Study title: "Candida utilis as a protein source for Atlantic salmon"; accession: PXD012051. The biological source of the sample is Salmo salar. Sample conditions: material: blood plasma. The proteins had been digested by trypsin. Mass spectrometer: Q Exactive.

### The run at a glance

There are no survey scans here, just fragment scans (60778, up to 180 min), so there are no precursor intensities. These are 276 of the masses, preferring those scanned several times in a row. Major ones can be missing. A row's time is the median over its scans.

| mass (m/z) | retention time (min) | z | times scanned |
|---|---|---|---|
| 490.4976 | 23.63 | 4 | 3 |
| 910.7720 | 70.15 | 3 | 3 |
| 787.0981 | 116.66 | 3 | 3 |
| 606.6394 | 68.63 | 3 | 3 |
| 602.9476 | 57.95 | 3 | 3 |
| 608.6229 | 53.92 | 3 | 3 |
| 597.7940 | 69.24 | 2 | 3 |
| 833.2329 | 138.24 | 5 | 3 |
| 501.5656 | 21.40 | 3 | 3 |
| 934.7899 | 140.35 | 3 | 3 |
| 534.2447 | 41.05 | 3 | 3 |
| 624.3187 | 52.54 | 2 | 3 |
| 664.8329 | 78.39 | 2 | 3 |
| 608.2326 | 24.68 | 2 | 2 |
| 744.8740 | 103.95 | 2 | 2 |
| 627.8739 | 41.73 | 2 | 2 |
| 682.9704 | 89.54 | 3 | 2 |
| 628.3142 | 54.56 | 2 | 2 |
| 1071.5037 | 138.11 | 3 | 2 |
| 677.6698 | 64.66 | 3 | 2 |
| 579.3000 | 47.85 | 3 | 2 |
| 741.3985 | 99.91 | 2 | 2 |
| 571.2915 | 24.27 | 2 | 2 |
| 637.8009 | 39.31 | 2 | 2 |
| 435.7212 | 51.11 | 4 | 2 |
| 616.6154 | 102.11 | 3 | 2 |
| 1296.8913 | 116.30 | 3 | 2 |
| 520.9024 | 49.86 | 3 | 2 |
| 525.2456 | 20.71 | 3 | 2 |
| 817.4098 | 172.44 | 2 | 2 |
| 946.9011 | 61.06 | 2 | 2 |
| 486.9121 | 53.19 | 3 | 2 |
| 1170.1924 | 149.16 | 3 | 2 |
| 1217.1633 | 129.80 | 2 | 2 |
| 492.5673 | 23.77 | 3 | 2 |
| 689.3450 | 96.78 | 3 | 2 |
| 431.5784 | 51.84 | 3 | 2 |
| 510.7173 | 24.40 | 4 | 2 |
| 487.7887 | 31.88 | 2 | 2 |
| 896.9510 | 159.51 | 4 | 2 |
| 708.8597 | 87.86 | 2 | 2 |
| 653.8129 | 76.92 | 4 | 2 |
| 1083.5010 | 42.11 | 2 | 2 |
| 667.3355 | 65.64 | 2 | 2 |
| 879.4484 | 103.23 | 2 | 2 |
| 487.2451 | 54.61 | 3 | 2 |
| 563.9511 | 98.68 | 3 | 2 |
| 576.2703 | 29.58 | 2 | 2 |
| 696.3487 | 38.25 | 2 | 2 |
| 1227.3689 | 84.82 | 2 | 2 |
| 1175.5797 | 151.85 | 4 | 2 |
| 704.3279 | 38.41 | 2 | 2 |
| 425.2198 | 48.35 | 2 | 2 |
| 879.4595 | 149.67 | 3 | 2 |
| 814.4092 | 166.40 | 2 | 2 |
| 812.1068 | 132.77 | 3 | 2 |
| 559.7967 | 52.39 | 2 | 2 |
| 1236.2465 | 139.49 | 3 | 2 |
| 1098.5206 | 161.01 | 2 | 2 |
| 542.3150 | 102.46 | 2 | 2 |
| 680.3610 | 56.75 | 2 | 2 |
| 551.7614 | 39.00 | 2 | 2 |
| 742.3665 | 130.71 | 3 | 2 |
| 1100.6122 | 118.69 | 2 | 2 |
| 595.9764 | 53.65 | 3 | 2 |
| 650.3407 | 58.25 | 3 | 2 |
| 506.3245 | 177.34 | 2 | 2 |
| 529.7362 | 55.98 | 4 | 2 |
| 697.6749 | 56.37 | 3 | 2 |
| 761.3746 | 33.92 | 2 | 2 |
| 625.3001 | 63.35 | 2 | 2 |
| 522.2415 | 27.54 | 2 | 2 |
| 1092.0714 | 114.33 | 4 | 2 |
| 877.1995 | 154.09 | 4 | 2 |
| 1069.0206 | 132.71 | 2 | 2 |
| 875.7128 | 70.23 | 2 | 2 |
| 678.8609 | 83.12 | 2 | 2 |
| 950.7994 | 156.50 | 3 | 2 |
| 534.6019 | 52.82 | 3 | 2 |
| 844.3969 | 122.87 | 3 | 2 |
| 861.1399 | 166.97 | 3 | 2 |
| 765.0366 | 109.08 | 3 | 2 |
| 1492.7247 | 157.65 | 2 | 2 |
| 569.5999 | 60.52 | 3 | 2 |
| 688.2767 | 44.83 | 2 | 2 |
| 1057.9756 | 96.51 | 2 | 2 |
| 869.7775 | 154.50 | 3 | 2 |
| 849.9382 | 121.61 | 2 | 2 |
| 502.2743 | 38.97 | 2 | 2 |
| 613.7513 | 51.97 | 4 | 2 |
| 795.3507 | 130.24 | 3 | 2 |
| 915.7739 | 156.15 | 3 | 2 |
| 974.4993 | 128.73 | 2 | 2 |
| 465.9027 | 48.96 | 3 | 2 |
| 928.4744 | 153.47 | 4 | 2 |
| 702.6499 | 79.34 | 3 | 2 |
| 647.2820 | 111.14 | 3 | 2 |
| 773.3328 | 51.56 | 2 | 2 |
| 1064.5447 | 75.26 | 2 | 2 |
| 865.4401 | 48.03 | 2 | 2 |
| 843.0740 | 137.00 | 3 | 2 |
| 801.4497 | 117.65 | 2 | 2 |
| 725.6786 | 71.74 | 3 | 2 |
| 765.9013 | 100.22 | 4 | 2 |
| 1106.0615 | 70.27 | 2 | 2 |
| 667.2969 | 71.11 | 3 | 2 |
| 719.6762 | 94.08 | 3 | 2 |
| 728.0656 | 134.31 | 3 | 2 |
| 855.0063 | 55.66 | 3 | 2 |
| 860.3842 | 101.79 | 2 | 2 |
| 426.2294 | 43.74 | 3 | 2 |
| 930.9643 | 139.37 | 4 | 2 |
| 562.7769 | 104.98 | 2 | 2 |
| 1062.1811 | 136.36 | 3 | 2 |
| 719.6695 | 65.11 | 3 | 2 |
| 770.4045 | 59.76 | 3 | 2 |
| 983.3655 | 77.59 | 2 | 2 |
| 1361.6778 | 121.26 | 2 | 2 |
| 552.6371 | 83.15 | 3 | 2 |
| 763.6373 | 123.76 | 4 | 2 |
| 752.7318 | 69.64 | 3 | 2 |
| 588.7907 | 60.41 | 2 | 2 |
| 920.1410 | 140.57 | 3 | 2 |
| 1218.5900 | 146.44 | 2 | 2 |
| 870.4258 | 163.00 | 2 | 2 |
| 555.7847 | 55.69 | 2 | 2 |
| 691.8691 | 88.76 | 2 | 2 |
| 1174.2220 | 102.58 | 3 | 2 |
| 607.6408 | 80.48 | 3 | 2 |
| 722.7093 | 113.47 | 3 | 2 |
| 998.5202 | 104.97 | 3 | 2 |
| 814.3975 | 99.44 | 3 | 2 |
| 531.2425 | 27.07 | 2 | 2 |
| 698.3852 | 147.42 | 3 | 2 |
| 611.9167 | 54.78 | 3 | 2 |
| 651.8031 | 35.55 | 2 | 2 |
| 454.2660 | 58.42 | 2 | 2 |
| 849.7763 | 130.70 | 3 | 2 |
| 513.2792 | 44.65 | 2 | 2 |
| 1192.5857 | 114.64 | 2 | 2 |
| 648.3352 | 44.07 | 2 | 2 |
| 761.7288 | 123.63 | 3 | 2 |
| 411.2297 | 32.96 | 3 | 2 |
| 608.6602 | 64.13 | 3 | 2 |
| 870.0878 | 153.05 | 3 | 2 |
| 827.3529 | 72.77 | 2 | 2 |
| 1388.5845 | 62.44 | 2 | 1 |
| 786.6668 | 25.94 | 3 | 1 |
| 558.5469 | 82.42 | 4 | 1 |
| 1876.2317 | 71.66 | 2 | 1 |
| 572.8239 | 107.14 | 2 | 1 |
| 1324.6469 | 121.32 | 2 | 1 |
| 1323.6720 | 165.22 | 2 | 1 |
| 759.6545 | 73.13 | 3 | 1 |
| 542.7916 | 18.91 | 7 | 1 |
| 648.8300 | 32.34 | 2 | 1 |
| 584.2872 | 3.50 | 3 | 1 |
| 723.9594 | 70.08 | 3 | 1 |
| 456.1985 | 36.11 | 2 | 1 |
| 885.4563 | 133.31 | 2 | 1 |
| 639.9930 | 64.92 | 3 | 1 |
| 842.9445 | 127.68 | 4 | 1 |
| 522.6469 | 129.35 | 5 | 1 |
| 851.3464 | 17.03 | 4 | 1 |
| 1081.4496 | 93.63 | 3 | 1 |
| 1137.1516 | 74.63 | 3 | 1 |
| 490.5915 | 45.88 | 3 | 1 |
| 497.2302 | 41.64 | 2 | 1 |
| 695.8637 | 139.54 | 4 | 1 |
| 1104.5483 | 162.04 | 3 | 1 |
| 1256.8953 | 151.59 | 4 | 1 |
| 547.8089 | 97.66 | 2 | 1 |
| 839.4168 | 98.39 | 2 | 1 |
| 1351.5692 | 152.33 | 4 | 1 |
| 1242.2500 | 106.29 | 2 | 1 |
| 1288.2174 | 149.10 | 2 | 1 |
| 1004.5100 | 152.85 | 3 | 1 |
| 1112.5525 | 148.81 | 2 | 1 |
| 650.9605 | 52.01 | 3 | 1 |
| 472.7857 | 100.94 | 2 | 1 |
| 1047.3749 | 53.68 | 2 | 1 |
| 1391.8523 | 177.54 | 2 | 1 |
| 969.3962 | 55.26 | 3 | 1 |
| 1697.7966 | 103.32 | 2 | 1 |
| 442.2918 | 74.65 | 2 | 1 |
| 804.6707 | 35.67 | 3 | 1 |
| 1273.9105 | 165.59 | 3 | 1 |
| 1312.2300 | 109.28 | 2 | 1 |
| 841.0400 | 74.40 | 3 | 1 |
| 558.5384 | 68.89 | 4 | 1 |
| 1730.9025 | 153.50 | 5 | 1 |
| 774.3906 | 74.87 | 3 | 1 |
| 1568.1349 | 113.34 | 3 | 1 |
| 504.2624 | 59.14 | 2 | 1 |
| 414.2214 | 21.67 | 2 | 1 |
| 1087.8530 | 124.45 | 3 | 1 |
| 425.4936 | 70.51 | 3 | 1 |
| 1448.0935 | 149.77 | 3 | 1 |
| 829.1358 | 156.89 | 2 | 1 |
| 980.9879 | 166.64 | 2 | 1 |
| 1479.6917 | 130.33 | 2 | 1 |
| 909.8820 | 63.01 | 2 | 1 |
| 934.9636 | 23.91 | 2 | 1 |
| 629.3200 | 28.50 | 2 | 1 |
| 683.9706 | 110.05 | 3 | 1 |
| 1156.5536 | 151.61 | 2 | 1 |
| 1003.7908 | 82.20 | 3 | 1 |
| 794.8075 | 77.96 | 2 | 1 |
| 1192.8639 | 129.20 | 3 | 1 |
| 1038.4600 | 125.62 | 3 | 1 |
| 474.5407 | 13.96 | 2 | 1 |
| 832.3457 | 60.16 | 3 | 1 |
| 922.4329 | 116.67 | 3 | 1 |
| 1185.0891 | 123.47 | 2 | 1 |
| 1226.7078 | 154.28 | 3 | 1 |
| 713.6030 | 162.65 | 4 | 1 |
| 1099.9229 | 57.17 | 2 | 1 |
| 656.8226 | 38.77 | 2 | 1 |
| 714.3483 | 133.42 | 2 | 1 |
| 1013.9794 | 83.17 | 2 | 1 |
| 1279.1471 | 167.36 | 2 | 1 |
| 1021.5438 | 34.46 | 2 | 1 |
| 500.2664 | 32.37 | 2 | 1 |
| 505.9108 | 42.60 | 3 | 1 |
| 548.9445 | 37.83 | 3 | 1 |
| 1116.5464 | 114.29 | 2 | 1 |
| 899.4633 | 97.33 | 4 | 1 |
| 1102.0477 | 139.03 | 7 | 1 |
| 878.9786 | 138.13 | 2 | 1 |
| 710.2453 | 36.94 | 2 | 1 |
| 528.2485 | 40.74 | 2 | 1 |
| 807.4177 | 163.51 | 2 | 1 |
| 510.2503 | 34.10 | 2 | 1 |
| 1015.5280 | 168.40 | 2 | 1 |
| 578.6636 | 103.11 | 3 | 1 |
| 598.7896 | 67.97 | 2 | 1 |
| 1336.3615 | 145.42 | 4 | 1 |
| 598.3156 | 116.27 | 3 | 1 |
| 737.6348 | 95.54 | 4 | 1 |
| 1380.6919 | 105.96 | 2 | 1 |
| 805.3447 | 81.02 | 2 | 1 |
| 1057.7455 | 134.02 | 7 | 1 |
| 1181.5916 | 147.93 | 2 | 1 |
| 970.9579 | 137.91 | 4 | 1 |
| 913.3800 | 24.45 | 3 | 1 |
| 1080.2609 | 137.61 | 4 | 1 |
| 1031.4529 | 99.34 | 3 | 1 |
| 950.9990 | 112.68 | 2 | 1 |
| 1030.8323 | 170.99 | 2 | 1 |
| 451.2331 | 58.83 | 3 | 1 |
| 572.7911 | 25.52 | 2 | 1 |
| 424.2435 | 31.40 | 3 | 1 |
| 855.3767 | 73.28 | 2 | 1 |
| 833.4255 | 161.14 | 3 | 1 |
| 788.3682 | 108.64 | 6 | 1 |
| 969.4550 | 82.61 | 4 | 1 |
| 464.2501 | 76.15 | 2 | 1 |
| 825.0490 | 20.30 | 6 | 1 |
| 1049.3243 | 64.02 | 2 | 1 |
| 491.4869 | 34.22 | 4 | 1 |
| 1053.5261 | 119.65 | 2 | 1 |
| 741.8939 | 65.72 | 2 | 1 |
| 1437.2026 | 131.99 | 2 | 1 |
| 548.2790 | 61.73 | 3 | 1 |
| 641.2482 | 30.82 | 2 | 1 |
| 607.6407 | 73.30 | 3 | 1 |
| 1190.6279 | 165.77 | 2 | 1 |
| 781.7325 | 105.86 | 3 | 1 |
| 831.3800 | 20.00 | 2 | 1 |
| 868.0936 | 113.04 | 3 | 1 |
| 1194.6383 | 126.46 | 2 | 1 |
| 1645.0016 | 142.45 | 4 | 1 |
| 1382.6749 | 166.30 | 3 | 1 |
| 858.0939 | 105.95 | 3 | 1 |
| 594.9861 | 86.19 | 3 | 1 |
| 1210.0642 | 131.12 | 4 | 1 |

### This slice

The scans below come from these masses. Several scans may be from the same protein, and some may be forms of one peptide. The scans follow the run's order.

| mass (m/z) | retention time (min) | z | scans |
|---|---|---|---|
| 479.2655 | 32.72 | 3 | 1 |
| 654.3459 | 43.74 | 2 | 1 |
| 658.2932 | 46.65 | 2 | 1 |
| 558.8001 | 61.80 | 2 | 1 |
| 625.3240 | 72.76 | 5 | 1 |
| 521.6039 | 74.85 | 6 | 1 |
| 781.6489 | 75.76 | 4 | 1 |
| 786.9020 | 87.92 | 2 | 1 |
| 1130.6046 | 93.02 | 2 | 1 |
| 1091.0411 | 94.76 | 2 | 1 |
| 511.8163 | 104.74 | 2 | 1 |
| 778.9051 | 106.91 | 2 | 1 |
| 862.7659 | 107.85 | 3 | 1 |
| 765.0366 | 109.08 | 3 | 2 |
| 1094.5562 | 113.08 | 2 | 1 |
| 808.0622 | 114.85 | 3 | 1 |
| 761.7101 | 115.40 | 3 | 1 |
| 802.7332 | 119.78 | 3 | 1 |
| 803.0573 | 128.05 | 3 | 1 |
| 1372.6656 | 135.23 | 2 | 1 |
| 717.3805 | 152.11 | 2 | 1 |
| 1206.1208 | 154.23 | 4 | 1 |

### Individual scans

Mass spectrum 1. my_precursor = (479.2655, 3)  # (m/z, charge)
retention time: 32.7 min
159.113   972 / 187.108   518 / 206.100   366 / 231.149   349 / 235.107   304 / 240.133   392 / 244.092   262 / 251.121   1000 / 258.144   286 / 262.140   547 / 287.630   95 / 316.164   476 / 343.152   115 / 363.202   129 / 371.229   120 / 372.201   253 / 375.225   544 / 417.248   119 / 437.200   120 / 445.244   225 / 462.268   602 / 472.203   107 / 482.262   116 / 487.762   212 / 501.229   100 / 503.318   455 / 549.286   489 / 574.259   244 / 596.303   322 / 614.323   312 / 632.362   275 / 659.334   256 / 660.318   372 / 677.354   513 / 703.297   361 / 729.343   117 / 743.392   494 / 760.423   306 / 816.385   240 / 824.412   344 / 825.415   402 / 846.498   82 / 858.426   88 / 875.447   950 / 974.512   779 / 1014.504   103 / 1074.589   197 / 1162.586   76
Identified fragments:
m/z 262.140: y2
m/z 375.225: y3
m/z 503.318: y4
m/z 632.362: y5
m/z 760.423: y6
m/z 875.447: y7
m/z 974.512: y8
m/z 487.762: y8++
m/z 363.202: b3
m/z 462.268: b4
m/z 743.392: y6-NH3
m/z 372.201: y6-NH3++
m/z 858.426: y7-NH3
m/z 445.244: b4-NH3
m/z 659.334: b6-NH3
m/z 371.229: int EKI
m/z 472.203: int VDQE
m/z 501.229: int DQEK
Interpretation: KFSVVDQEKIDK 0.99

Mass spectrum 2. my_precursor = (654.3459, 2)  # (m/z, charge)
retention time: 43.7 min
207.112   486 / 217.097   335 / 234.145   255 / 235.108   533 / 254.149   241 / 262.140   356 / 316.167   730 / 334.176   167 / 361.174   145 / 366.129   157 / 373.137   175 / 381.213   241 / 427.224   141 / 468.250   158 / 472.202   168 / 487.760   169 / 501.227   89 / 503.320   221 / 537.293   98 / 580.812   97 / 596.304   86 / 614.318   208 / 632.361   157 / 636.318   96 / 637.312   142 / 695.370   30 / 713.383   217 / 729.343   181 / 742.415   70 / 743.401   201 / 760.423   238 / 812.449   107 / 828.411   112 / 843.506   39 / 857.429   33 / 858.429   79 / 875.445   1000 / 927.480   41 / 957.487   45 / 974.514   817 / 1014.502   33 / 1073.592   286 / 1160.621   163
Against scan 1, this peptide measures about 128.10 Da lighter. Recurring here: scan 1's y2, y4, y5, y6, y7, y8 and y8++. Moved by the same mass: that scan's b3 to 235.108 (b2 here), b4 to 334.176 (b3 here).
Identified fragments:
m/z 262.140: y2
m/z 503.320: y4
m/z 632.361: y5
m/z 760.423: y6
m/z 875.445: y7
m/z 974.514: y8
m/z 487.760: y8++
m/z 1073.592: y9
m/z 537.293: y9++
m/z 1160.621: y10
m/z 580.812: y10++
m/z 235.108: b2
m/z 334.176: b3
m/z 742.415: y6-H2O
m/z 857.429: y7-H2O
m/z 957.487: y8-NH3
m/z 217.097: b2-H2O
m/z 316.167: b3-H2O
m/z 207.112: a2
m/z 373.137: int DQE
m/z 472.202: int VDQE
m/z 501.227: int DQEK
Interpretation: FSVVDQEKIDK 0.99

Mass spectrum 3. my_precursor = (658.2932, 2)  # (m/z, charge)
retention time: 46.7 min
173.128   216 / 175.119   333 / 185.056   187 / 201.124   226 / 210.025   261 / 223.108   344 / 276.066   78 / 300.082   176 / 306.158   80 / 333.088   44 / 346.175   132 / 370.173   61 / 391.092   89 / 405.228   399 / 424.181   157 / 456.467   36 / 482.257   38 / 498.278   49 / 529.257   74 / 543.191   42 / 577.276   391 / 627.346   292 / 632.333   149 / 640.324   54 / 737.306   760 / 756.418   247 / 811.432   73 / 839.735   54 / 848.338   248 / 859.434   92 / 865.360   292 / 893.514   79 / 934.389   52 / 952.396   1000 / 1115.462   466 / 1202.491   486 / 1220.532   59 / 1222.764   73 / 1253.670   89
Identified fragments:
m/z 175.119: y1
m/z 306.158: y2
m/z 405.228: y3
m/z 577.276: y5
m/z 737.306: y6
m/z 865.360: y7
m/z 952.396: y8
m/z 1115.462: y9
m/z 1202.491: y10
m/z 201.124: b2
m/z 848.338: y7-NH3
m/z 424.181: y7-H2O++
m/z 934.389: y8-H2O
m/z 346.175: b3-H2O
m/z 173.128: a2
m/z 333.088: int C(cam)GD
Interpretation: ISYSQC(cam)GDVMR 0.99

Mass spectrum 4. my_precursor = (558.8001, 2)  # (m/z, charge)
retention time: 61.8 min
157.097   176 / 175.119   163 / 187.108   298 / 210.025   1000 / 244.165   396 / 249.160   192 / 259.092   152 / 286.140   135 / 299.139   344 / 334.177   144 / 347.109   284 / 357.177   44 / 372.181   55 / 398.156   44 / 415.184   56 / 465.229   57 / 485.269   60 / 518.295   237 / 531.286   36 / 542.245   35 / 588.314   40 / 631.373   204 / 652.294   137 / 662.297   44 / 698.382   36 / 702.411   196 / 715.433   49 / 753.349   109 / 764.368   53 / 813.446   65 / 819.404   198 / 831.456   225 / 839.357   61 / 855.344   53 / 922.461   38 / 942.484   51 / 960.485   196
Identified fragments:
m/z 518.295: y5
m/z 631.373: y6
m/z 702.411: y7
m/z 831.456: y8
m/z 960.485: y9
m/z 157.097: b1
m/z 286.140: b2
m/z 415.184: b3
m/z 813.446: y8-H2O
m/z 942.484: y9-H2O
m/z 753.349: b7-H2O
m/z 357.177: int ALGD
Interpretation: (carb)-IEEALGDKAK 0.80

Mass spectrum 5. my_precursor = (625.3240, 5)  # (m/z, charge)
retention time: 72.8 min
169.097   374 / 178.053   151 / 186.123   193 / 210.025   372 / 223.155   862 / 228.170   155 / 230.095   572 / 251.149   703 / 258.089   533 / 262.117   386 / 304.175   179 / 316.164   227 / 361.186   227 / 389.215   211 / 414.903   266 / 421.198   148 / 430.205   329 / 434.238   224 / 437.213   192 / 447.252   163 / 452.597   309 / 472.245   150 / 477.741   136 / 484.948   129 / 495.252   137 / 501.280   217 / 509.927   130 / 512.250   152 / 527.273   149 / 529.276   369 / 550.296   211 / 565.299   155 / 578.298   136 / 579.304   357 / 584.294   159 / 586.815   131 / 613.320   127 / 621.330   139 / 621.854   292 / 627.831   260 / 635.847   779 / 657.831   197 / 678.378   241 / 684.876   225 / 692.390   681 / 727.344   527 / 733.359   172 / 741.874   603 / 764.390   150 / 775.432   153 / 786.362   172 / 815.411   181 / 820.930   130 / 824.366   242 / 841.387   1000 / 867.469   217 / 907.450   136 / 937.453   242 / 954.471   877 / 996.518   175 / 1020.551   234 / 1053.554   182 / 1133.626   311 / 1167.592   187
Identified fragments:
m/z 389.215: y4
m/z 727.344: y8
m/z 841.387: y9
m/z 421.198: y9++
m/z 954.471: y10
m/z 477.741: y10++
m/z 527.273: y11++
m/z 1167.592: y12
m/z 584.294: y12++
m/z 657.831: y13++
m/z 741.874: y15++
m/z 251.149: b2
m/z 437.213: b4
m/z 550.296: b5
m/z 621.330: b6
m/z 815.411: b8
m/z 579.304: b11++
m/z 635.847: b12++
m/z 692.390: b13++
m/z 820.930: b15++
m/z 824.366: y9-NH3
m/z 937.453: y10-NH3
m/z 733.359: y15-NH3++
m/z 304.175: b3-H2O
m/z 223.155: a2
m/z 169.097: int PA
m/z 230.095: int PC(cam)-CO
m/z 258.089: int PC(cam)
m/z 262.117: int FN
m/z 316.164: int PAF
m/z 361.186: int FNV
m/z 430.205: int PAFN
m/z 529.276: int PAFNV
Interpretation: HIADLAGHKDVILPC(cam)PAFNVINGGSHAGNK 0.99

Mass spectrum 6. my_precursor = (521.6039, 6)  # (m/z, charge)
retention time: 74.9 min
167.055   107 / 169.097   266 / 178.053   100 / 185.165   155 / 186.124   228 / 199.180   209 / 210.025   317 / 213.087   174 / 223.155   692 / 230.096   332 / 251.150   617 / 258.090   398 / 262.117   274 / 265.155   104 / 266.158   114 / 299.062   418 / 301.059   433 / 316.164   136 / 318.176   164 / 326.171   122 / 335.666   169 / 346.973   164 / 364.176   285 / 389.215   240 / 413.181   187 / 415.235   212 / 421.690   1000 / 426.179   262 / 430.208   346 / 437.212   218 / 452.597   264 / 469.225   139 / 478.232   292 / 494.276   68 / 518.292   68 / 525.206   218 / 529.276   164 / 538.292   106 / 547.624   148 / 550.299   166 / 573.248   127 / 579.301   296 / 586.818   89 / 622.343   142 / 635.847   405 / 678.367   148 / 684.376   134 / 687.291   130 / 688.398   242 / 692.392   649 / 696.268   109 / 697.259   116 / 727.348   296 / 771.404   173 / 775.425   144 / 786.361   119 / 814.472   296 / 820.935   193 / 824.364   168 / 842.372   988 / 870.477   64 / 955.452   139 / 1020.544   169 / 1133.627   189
Identified fragments:
m/z 318.176: y3
m/z 389.215: y4
m/z 335.666: y7++
m/z 727.348: y8
m/z 364.176: y8++
m/z 842.372: y9
m/z 421.690: y9++
m/z 955.452: y10
m/z 478.232: y10++
m/z 251.150: b2
m/z 437.212: b4
m/z 550.299: b5
m/z 678.367: b7
m/z 579.301: b11++
m/z 635.847: b12++
m/z 692.392: b13++
m/z 494.276: b14+++
m/z 820.935: b15++
m/z 547.624: b15+++
m/z 824.364: y9-H2O
m/z 413.181: y9-NH3++
m/z 469.225: y10-H2O++
m/z 223.155: a2
m/z 169.097: int PA
m/z 230.096: int PC(cam)-CO
m/z 258.090: int PC(cam)
m/z 262.117: int FN
m/z 316.164: int PAF
m/z 426.179: int PC(cam)PA
m/z 430.208: int PAFN
m/z 529.276: int PAFNV
m/z 573.248: int PC(cam)PAF
m/z 687.291: int PC(cam)PAFN
Interpretation: HIADLAGHKDVILPC(cam)PAFNVIN(deam)GGSHAGNK as its M+1 isotope 0.90

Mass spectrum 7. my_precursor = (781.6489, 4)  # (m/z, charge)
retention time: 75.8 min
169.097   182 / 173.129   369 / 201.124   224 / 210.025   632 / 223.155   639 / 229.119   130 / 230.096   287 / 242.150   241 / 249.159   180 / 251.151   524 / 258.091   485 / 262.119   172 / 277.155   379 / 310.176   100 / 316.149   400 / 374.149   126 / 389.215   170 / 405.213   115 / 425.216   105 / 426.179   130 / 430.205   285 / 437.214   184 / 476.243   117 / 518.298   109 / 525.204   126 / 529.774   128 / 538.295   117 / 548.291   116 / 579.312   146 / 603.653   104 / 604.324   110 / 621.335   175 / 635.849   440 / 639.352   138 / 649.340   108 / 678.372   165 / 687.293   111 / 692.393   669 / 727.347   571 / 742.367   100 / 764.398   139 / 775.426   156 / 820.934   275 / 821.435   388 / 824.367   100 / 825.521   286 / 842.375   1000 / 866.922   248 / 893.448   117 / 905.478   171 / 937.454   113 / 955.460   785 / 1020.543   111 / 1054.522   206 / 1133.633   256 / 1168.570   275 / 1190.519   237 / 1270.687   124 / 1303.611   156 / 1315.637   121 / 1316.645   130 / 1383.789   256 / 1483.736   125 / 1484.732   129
Against scan 5, the neutral mass is about 0.98 Da heavier. The peaks in common include scan 5's b4, b6, b11++, b12++, b13++, b15++, y4 and y8. Shifted by that mass, divided by the ion's charge: scan 5's y9 to 842.375, y10 to 955.460, y12 to 1168.570, y15++ to 742.367.
Identified fragments:
m/z 389.215: y4
m/z 727.347: y8
m/z 842.375: y9
m/z 955.460: y10
m/z 1054.522: y11
m/z 1168.570: y12
m/z 1315.637: y13
m/z 1483.736: y15
m/z 742.367: y15++
m/z 251.151: b2
m/z 437.214: b4
m/z 621.335: b6
m/z 529.774: b10++
m/z 579.312: b11++
m/z 1270.687: b12
m/z 635.849: b12++
m/z 692.393: b13++
m/z 820.934: b15++
m/z 603.653: b17+++
m/z 824.367: y9-H2O
m/z 937.454: y10-H2O
m/z 223.155: a2
m/z 169.097: int PA
m/z 201.124: int DL-CO
m/z 229.119: int DL
m/z 230.096: int PC(cam)-CO
m/z 242.150: int LAG
m/z 258.091: int PC(cam)
m/z 262.119: int FN
m/z 426.179: int PC(cam)PA
m/z 430.205: int PAFN
m/z 687.293: int PC(cam)PAFN
m/z 821.435: b15++ iso1
m/z 1316.645: y13 iso1
m/z 1484.732: y15 iso1
Interpretation: HIADLAGHKDVILPC(cam)PAFNVIN(deam)GGSHAGNK 0.99

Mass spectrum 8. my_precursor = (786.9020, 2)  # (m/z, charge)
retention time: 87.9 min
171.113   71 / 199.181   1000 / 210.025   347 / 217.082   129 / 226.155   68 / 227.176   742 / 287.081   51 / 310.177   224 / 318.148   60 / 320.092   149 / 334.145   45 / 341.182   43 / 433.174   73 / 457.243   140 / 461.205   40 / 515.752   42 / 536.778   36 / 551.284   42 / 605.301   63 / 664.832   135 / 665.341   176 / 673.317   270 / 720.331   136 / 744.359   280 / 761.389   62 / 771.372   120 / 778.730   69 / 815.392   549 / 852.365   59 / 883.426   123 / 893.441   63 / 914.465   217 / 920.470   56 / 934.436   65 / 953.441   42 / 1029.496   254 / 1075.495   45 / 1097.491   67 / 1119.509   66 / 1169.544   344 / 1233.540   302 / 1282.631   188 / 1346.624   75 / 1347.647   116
Identified fragments:
m/z 310.177: y2
m/z 457.243: y3
m/z 673.317: y5
m/z 744.359: y6
m/z 815.392: y7
m/z 914.465: y8
m/z 1029.496: y9
m/z 1233.540: y11
m/z 1346.624: y12
m/z 227.176: b2
m/z 1169.544: y11-CH4SO
m/z 1282.631: y12-CH4SO
m/z 199.181: a2
m/z 171.113: int IG
m/z 217.082: int SE
m/z 318.148: int IGM(ox)
m/z 320.092: int GM(ox)D
m/z 433.174: int IGM(ox)D
Interpretation: IIIGM(ox)DVAASEFYK 0.99

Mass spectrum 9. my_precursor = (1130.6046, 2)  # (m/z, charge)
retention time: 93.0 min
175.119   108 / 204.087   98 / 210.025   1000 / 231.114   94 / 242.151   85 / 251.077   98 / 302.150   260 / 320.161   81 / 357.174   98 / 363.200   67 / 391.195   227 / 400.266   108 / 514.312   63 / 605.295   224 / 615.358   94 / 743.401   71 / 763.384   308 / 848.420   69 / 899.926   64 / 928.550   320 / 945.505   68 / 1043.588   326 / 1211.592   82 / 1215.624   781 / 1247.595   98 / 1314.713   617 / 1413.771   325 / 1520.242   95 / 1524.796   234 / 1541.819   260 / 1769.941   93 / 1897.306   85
Identified fragments:
m/z 175.119: y1
m/z 400.266: y3
m/z 514.312: y4
m/z 615.358: y5
m/z 928.550: y8
m/z 1043.588: y9
m/z 1215.624: y11
m/z 1314.713: y12
m/z 1413.771: y13
m/z 1541.819: y14
m/z 1769.941: y16
m/z 320.161: b3
m/z 391.195: b4
m/z 605.295: b6
m/z 945.505: b9
m/z 1524.796: y14-NH3
m/z 231.114: b2-H2O
m/z 302.150: b3-H2O
m/z 363.200: a4
m/z 242.151: int IQ
Interpretation: FTAAVDIQVVGDDLTVTNPKR as its M+1 isotope 0.99

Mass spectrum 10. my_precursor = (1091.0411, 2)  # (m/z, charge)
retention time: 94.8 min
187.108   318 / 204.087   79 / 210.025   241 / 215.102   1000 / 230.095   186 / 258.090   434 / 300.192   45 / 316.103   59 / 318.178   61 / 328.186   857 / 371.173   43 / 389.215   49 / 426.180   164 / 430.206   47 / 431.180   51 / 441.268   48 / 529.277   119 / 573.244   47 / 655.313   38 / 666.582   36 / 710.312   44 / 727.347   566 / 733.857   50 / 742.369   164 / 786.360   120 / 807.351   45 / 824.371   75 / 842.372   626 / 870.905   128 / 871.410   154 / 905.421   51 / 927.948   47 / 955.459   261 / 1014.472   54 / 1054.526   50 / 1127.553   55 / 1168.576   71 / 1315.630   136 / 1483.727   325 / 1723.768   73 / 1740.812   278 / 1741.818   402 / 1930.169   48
Against scan 7, this peptide measures about 942.50 Da lighter. Recurring here: scan 7's y8, y9, y10, y11, y12, y13, y15 and y15++. Shifted by that mass: that scan's b12 to 328.186 (b3 here).
Identified fragments:
m/z 318.178: y3
m/z 389.215: y4
m/z 727.347: y8
m/z 842.372: y9
m/z 955.459: y10
m/z 1054.526: y11
m/z 1168.576: y12
m/z 1315.630: y13
m/z 1483.727: y15
m/z 742.369: y15++
m/z 1740.812: y17
m/z 870.905: y17++
m/z 215.102: b2
m/z 328.186: b3
m/z 441.268: b4
m/z 1127.553: b10
m/z 824.371: y9-H2O
m/z 733.857: y15-NH3++
m/z 1723.768: y17-NH3
m/z 187.108: a2
m/z 300.192: a3
m/z 230.095: int PC(cam)-CO
m/z 258.090: int PC(cam)
m/z 371.173: int LPC(cam)
m/z 426.180: int PC(cam)PA
m/z 430.206: int PAFN
m/z 529.277: int PAFNV
m/z 871.410: y17++ iso1
m/z 1741.818: y17 iso1
Interpretation: DVILPC(cam)PAFNVIN(deam)GGSHAGNK 0.99

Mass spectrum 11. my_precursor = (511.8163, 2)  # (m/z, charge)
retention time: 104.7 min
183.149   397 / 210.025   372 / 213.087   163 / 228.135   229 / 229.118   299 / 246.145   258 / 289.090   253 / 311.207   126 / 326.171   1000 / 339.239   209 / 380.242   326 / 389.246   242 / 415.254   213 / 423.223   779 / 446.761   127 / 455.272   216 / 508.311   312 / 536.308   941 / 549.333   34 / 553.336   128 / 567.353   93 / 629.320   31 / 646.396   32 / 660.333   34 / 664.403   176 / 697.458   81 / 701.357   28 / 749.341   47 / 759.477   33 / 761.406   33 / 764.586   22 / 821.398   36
Identified fragments:
m/z 697.458: y6
m/z 229.118: b2
m/z 326.171: b3
m/z 536.308: b5
m/z 567.353: y5-NH3
m/z 389.246: y7-NH3++
m/z 508.311: a5
Interpretation: VEPIPLNIK 0.70

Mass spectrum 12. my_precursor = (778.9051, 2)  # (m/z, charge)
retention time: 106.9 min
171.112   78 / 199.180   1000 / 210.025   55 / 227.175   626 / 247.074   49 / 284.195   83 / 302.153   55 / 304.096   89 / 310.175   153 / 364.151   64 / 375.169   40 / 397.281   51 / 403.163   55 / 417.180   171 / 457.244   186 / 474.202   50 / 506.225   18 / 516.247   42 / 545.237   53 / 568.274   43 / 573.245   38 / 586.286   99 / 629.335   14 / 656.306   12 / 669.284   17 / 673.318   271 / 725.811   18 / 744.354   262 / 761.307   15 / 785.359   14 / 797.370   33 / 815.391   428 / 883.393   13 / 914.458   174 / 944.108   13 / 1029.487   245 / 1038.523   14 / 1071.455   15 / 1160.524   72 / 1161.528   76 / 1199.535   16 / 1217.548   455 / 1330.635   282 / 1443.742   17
Against scan 8, this peptide measures about 15.99 Da lighter. Shared peaks include that scan's b2, y2, y3, y5, y6, y7, y8 and y9. Moved by the same mass: scan 8's y11 to 1217.548, y12 to 1330.635.
Identified fragments:
m/z 310.175: y2
m/z 457.244: y3
m/z 586.286: y4
m/z 673.318: y5
m/z 744.354: y6
m/z 815.391: y7
m/z 914.458: y8
m/z 1029.487: y9
m/z 1160.524: y10
m/z 1217.548: y11
m/z 1330.635: y12
m/z 227.175: b2
m/z 397.281: b4
m/z 568.274: y4-H2O
m/z 1199.535: y11-H2O
m/z 199.180: a2
m/z 171.112: int IG
m/z 247.074: int MD
m/z 284.195: int IIG
m/z 302.153: int IGM
m/z 304.096: int GMD
m/z 364.151: int SEF
m/z 403.163: int GMDV
m/z 417.180: int IGMD
m/z 1161.528: y10 iso1
Interpretation: IIIGMDVAASEFYK 0.99

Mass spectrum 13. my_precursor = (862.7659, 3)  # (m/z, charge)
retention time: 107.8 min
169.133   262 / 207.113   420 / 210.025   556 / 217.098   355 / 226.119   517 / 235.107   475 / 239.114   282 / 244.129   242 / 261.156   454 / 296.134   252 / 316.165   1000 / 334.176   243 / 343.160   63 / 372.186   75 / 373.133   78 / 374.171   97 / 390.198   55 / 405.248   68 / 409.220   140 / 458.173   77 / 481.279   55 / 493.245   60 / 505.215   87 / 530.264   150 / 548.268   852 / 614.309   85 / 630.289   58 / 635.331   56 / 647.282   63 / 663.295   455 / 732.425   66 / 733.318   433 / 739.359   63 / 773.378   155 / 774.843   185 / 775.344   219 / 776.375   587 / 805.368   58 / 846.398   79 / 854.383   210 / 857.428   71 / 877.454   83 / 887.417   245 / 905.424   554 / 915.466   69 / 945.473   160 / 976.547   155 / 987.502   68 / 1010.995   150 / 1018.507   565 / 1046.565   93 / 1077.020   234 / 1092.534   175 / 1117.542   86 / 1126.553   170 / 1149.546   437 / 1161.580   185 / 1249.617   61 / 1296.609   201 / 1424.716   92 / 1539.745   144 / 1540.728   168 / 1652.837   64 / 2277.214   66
Identified fragments:
m/z 261.156: y2
m/z 390.198: y3
m/z 663.295: y6
m/z 776.375: y7
m/z 905.424: y8
m/z 1018.507: y9
m/z 1149.546: y10
m/z 1296.609: y11
m/z 1424.716: y12
m/z 1539.745: y13
m/z 1652.837: y14
m/z 1077.020: y18++
m/z 1126.553: y19++
m/z 235.107: b2
m/z 334.176: b3
m/z 548.268: b5
m/z 805.368: b7
m/z 1046.565: b9
m/z 1161.580: b10
m/z 244.129: y2-NH3
m/z 372.186: y3-H2O
m/z 887.417: y8-H2O
m/z 1117.542: y19-H2O++
m/z 217.098: b2-H2O
m/z 316.165: b3-H2O
m/z 530.264: b5-H2O
m/z 915.466: b8-H2O
m/z 1010.995: b17-NH3++
m/z 207.113: a2
m/z 343.160: int VDQ
m/z 373.133: int DQE
Interpretation: FSVVDQEKIDKFMLELDGTENK as its M+1 isotope 0.99

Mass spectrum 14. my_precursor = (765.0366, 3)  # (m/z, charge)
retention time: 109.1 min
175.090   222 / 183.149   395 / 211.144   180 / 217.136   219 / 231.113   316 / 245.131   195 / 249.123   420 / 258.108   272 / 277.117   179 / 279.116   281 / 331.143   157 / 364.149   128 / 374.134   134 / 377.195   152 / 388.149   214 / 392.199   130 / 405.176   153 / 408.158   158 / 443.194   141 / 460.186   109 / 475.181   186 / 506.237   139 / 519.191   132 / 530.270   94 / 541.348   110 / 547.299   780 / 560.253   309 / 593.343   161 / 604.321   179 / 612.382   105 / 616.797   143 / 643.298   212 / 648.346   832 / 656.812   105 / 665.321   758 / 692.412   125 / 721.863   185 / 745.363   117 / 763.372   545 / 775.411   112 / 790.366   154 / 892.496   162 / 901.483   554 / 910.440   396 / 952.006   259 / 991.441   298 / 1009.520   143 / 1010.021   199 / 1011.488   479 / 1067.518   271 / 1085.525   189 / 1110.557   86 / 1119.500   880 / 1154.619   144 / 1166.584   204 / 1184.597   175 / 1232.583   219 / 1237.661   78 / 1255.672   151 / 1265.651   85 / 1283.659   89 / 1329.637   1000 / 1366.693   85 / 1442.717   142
Identified fragments:
m/z 377.195: y3
m/z 506.237: y4
m/z 643.298: y5
m/z 790.366: y6
m/z 991.441: y8
m/z 1119.500: y10
m/z 560.253: y10++
m/z 1232.583: y11
m/z 616.797: y11++
m/z 1329.637: y12
m/z 665.321: y12++
m/z 1442.717: y13
m/z 721.863: y13++
m/z 331.143: b3
m/z 460.186: b4
m/z 656.812: y12-NH3++
m/z 175.090: a2
m/z 392.199: int FMI
m/z 405.176: int QEF
m/z 408.158: int EFM
Interpretation: AMQEFMILPIGASNFHEAMR 0.99

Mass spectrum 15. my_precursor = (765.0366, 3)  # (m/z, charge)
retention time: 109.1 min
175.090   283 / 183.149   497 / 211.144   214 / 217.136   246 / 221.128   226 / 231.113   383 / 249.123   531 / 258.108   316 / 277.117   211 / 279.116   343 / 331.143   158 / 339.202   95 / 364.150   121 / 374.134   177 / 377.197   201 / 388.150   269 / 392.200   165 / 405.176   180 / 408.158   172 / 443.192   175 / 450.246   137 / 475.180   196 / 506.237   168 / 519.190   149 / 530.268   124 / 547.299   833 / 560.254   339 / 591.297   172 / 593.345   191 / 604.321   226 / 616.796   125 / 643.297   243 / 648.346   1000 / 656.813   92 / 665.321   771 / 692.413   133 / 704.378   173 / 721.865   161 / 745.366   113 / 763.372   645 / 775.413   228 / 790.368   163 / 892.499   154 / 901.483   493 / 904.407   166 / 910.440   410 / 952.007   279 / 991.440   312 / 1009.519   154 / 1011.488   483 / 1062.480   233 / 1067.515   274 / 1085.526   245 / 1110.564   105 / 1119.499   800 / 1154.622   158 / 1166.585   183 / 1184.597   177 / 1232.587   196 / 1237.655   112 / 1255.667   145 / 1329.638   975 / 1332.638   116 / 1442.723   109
The same precursor as scan 14 and at about the same time. Shared peaks include scan 14's y10, y10++, y11, y11++, y12, y12++, y13 and y13++.
Identified fragments:
m/z 377.197: y3
m/z 506.237: y4
m/z 643.297: y5
m/z 790.368: y6
m/z 904.407: y7
m/z 991.440: y8
m/z 1062.480: y9
m/z 1119.499: y10
m/z 560.254: y10++
m/z 1232.587: y11
m/z 616.796: y11++
m/z 1329.638: y12
m/z 665.321: y12++
m/z 1442.723: y13
m/z 721.865: y13++
m/z 331.143: b3
m/z 656.813: y12-NH3++
m/z 175.090: a2
m/z 339.202: int PIGA
m/z 392.200: int FMI
m/z 405.176: int QEF
m/z 408.158: int EFM
Interpretation: AMQEFMILPIGASNFHEAMR 0.99

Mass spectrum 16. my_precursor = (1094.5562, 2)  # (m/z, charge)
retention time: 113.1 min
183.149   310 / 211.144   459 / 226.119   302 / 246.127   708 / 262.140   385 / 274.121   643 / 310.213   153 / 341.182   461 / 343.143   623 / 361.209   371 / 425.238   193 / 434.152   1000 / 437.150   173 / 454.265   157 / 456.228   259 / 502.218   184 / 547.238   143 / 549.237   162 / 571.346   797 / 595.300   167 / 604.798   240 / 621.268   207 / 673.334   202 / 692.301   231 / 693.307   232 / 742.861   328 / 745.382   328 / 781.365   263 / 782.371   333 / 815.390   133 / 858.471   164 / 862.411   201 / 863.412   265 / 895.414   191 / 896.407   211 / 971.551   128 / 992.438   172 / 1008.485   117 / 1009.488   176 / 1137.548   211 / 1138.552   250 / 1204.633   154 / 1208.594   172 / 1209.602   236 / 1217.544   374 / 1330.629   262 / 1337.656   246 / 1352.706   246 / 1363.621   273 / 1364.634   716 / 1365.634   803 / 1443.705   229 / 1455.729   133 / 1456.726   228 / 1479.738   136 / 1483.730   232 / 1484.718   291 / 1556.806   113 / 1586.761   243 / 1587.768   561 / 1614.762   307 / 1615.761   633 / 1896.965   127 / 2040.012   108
Against scan 12, this peptide measures about 631.30 Da heavier. Shared peaks include that scan's y7, y11 and y12. Moved by the same mass: scan 12's b2 to 858.471 (b8 here).
Identified fragments:
m/z 815.390: y7
m/z 1217.544: y11
m/z 1330.629: y12
m/z 1443.705: y13
m/z 1556.806: y14
m/z 1896.965: y17
m/z 745.382: b7
m/z 858.471: b8
m/z 971.551: b9
Interpretation: AGYPDKIIIGMDVAASEFYK 0.90

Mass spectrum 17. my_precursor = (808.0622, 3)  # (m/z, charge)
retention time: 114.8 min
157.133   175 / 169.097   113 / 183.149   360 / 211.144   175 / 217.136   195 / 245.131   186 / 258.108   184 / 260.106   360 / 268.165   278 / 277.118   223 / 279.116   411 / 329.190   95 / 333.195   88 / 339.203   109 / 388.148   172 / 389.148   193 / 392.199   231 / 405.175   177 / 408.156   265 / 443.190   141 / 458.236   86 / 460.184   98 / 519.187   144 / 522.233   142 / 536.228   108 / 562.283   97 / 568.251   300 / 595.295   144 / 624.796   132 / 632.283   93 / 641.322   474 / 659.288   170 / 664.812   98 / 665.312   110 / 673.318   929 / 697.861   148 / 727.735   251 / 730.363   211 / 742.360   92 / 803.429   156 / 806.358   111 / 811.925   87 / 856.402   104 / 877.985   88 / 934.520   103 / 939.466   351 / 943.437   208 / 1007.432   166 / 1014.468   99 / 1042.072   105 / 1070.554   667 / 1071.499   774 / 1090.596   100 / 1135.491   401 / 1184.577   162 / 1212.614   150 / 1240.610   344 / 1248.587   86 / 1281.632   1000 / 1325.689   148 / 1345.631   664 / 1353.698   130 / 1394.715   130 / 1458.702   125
Relative to scan 14, the neutral mass is about 129.08 Da heavier. Shifted by that mass, divided by the ion's charge: that scan's y10 to 1248.587 (y11 here), y10++ to 624.796 (y11++ here), y12 to 1458.702 (y13 here).
Identified fragments:
m/z 522.233: y4
m/z 659.288: y5
m/z 806.358: y6
m/z 1007.432: y8
m/z 1135.491: y10
m/z 568.251: y10++
m/z 1248.587: y11
m/z 624.796: y11++
m/z 1345.631: y12
m/z 673.318: y12++
m/z 1458.702: y13
m/z 329.190: y3-CH4SO
m/z 458.236: y4-CH4SO
m/z 595.295: y5-CH4SO
m/z 742.360: y6-CH4SO
m/z 856.402: y7-CH4SO
m/z 943.437: y8-CH4SO
m/z 1014.468: y9-CH4SO
m/z 1071.499: y10-CH4SO
m/z 1184.577: y11-CH4SO
m/z 1281.632: y12-CH4SO
m/z 641.322: y12-CH4SO++
m/z 664.812: y12-NH3++
m/z 1394.715: y13-CH4SO
m/z 157.133: a2
m/z 268.165: int PIG
m/z 339.203: int PIGA
m/z 389.148: int MQE
m/z 392.199: int FMI
m/z 405.175: int QEF
m/z 408.156: int EFM
m/z 460.184: int AMQE
m/z 665.312: y12-NH3++ iso1
Interpretation: LAMQEFMILPIGASNFHEAM(ox)R 0.90

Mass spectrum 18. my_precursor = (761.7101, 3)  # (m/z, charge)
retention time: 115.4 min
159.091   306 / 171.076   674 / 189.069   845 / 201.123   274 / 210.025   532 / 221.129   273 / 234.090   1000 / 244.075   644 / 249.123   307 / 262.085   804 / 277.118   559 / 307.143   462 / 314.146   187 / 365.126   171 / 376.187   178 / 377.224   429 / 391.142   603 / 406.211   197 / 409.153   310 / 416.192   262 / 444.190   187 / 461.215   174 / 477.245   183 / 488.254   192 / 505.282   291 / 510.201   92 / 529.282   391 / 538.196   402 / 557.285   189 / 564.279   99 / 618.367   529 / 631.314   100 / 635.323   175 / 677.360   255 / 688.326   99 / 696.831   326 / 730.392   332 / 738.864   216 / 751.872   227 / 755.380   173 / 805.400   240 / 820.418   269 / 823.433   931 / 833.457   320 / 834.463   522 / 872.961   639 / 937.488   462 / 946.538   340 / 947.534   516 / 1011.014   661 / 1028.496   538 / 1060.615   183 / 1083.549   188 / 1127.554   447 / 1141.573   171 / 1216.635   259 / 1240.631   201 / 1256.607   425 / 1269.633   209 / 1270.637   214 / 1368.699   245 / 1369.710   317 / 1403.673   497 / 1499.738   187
Identified fragments:
m/z 377.224: y3
m/z 505.282: y4
m/z 618.367: y5
m/z 820.418: y7
m/z 1216.635: y10
m/z 730.392: y12++
m/z 823.433: y13++
m/z 872.961: y14++
m/z 937.488: y15++
m/z 1011.014: y16++
m/z 262.085: b2
m/z 409.153: b3
m/z 538.196: b4
m/z 488.254: y4-NH3
m/z 244.075: b2-H2O
m/z 391.142: b3-H2O
m/z 234.090: a2
m/z 510.201: a4
m/z 755.380: precursor-H2O+++
m/z 201.123: int LS
m/z 221.129: int TF-CO
m/z 249.123: int TF
m/z 277.118: int FE
m/z 376.187: int FEV
m/z 159.091: imm. W
Interpretation: C(cam)TFEVWSRPWLSDIQMVK as its M+1 isotope 0.99

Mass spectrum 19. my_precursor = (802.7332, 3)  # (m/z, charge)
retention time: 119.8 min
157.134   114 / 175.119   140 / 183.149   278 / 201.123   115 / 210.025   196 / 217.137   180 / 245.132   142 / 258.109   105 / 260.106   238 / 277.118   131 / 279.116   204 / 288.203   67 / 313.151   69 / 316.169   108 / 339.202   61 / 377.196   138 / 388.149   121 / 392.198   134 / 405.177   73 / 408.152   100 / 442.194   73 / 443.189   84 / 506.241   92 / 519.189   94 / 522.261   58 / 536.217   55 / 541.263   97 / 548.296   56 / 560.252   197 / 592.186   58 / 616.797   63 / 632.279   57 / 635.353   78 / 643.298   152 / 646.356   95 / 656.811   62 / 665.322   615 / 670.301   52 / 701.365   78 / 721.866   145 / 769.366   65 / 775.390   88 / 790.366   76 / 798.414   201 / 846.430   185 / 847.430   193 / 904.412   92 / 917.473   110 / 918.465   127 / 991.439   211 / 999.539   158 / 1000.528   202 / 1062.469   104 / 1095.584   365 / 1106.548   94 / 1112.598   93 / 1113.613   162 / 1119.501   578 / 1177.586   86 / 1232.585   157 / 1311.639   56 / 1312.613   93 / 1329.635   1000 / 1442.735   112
Relative to scan 17, this peptide measures about 15.99 Da lighter. Shifted by that mass: scan 17's y4 to 506.241, y5 to 643.298, y6 to 790.366, y8 to 991.439, y10 to 1119.501.
Identified fragments:
m/z 175.119: y1
m/z 377.196: y3
m/z 506.241: y4
m/z 643.298: y5
m/z 790.366: y6
m/z 904.412: y7
m/z 991.439: y8
m/z 1062.469: y9
m/z 1119.501: y10
m/z 560.252: y10++
m/z 1232.585: y11
m/z 616.797: y11++
m/z 1329.635: y12
m/z 665.322: y12++
m/z 1442.735: y13
m/z 721.866: y13++
m/z 316.169: b3
m/z 313.151: y5-H2O++
m/z 1311.639: y12-H2O
m/z 1312.613: y12-NH3
m/z 656.811: y12-NH3++
m/z 157.134: a2
m/z 217.137: int MI-CO
m/z 245.132: int MI
m/z 258.109: int QE
m/z 260.106: int MQ
m/z 277.118: int EF
m/z 279.116: int FM
m/z 339.202: int PIGA
m/z 392.198: int FMI
m/z 405.177: int QEF
m/z 536.217: int MQEF
Interpretation: LAMQEFMILPIGASNFHEAMR 0.98

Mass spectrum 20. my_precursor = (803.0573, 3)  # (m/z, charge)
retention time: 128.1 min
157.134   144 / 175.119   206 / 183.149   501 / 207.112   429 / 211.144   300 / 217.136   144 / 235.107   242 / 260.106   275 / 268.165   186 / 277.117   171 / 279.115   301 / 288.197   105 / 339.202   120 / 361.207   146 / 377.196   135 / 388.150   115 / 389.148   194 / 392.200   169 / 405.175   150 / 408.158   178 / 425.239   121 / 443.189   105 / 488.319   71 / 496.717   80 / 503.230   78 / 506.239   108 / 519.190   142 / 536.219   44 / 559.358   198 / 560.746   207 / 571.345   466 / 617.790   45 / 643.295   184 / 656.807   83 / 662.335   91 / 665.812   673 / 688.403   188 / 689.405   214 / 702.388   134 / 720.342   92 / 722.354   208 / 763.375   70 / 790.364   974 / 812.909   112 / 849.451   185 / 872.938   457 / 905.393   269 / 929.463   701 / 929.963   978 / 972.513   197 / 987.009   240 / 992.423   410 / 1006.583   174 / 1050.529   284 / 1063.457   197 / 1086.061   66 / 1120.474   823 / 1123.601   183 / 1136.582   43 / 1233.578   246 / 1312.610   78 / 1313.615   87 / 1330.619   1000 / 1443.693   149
Relative to scan 19, this peptide measures about 0.97 Da heavier. Recurring here: scan 19's y1, y3, y4, y5 and y6. Shifted by that mass, divided by the ion's charge: scan 19's y7 to 905.393, y8 to 992.423, y9 to 1063.457, y10 to 1120.474, y10++ to 560.746.
Identified fragments:
m/z 175.119: y1
m/z 377.196: y3
m/z 506.239: y4
m/z 643.295: y5
m/z 790.364: y6
m/z 905.393: y7
m/z 992.423: y8
m/z 496.717: y8++
m/z 1063.457: y9
m/z 1120.474: y10
m/z 560.746: y10++
m/z 1233.578: y11
m/z 1330.619: y12
m/z 665.812: y12++
m/z 1443.693: y13
m/z 722.354: y13++
m/z 720.342: b6
m/z 1312.610: y12-H2O
m/z 656.807: y12-H2O++
m/z 157.134: a2
m/z 183.149: int LP-CO
m/z 211.144: int LP
m/z 260.106: int MQ
m/z 268.165: int PIG
m/z 277.117: int EF
m/z 279.115: int FM
m/z 339.202: int PIGA
m/z 389.148: int MQE
m/z 392.200: int FMI
m/z 405.175: int QEF
m/z 408.158: int EFM
m/z 536.219: int MQEF
m/z 1313.615: y12-H2O iso1
Interpretation: LAMQEFMILPIGASN(deam)FHEAMR 0.99

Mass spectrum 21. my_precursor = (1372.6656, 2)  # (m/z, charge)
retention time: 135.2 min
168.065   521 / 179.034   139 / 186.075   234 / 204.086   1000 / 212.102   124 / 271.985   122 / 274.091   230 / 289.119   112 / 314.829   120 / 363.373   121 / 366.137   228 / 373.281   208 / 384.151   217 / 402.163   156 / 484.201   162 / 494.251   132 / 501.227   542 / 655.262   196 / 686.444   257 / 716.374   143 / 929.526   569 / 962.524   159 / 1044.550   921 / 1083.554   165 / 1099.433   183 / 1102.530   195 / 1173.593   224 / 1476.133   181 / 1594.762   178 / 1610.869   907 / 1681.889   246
Identified fragments:
m/z 373.281: y3
m/z 686.444: y6
m/z 929.526: y8
m/z 1044.550: y9
m/z 1173.593: y10
m/z 1610.869: y14
m/z 1681.889: y15
m/z 402.163: b4
m/z 501.227: b5
m/z 384.151: b4-H2O
m/z 484.201: b5-NH3
m/z 655.262: b7-H2O
m/z 212.102: int PN
Interpretation: DATNVGDEGGFAPNILEN(deam)NEALELLK 0.85

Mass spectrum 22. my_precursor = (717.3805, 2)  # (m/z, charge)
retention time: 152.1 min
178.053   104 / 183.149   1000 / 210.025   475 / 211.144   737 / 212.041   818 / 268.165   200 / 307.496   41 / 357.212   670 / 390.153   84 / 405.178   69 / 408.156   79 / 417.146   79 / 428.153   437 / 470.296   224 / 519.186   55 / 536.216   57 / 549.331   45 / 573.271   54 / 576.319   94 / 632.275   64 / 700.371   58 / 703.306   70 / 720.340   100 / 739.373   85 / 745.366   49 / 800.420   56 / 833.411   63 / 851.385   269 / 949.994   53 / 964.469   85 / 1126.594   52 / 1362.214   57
Compared with scan 20, the neutral mass is about 973.40 Da lighter. The peaks in common include scan 20's b6. Shifted by that mass: scan 20's y12 to 357.212 (y4 here), y13 to 470.296 (y5 here).
Identified fragments:
m/z 357.212: y4
m/z 470.296: y5
m/z 573.271: b5
m/z 720.340: b6
m/z 851.385: b7
m/z 964.469: b8
m/z 703.306: b6-NH3
m/z 268.165: int PIG
m/z 405.178: int QEF
m/z 408.156: int EFM
m/z 536.216: int MQEF
Interpretation: LAMQEFMILPIGA 0.90

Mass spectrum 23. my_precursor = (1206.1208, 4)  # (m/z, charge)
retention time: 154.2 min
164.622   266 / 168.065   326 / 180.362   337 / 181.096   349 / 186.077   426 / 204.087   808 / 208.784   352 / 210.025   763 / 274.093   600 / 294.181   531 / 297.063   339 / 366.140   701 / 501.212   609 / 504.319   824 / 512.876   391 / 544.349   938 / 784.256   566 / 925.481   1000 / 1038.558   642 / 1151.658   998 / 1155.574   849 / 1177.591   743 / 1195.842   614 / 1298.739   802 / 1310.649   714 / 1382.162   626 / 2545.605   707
Identified fragments: no ion series assigned
Interpretation: unknown

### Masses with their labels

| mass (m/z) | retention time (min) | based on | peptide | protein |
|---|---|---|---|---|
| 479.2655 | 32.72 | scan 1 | KFSVVDQEKIDK | a variant or close relative of ENO3 |
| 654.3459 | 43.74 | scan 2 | FSVVDQEKIDK | a variant or close relative of ENO3 |
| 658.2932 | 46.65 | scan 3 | ISYSQC(cam)GDVMR | Myosin light polypeptide 6 isoform X1 (A0A1S3LK21) |
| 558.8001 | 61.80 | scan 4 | (carb)-IEEALGDKAK (uncertain) | a variant or close relative of ENO3, if the peptide is right |
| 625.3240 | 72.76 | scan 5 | HIADLAGHKDVILPC(cam)PAFNVINGGSHAGNK | ENO3 |
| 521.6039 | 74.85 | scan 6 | HIADLAGHKDVILPC(cam)PAFNVIN(deam)GGSHAGNK as its M+1 isotope | ENO3 |
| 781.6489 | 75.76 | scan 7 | HIADLAGHKDVILPC(cam)PAFNVIN(deam)GGSHAGNK | ENO3 |
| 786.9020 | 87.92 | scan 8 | IIIGM(ox)DVAASEFYK | ENO3 |
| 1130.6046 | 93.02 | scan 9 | FTAAVDIQVVGDDLTVTNPKR as its M+1 isotope | ENO3 |
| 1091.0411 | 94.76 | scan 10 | DVILPC(cam)PAFNVIN(deam)GGSHAGNK | ENO3 |
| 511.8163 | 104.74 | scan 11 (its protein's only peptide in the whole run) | VEPIPLNIK (uncertain) | CCD75, if the peptide is right (rests on one peptide) |
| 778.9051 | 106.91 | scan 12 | IIIGMDVAASEFYK | ENO3 |
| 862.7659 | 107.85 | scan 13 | FSVVDQEKIDKFMLELDGTENK as its M+1 isotope | a variant or close relative of ENO3 |
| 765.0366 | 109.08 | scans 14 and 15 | AMQEFMILPIGASNFHEAMR | ENO3 |
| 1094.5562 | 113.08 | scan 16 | AGYPDKIIIGMDVAASEFYK | ENO3 |
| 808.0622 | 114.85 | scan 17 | LAMQEFMILPIGASNFHEAM(ox)R | ENO3 |
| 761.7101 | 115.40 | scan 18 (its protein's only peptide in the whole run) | C(cam)TFEVWSRPWLSDIQMVK as its M+1 isotope | CYT (rests on one peptide) |
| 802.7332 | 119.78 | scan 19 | LAMQEFMILPIGASNFHEAMR | ENO3 |
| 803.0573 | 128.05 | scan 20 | LAMQEFMILPIGASN(deam)FHEAMR | ENO3 |
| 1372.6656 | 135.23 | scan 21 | DATNVGDEGGFAPNILEN(deam)NEALELLK | ENO3 |
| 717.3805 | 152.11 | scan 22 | LAMQEFMILPIGA | ENO3 |
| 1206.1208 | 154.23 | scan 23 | not assigned | - |

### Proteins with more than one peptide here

- Scans 1, 2, 5, 6, 7, 8, 9, 10, 12, 13, 14, 15, 16, 17, 19, 20, 21 and 22: 12 peptides of Beta-enolase (ENO3, B5DGQ7) or of its close relatives. Scan 4 may belong here too.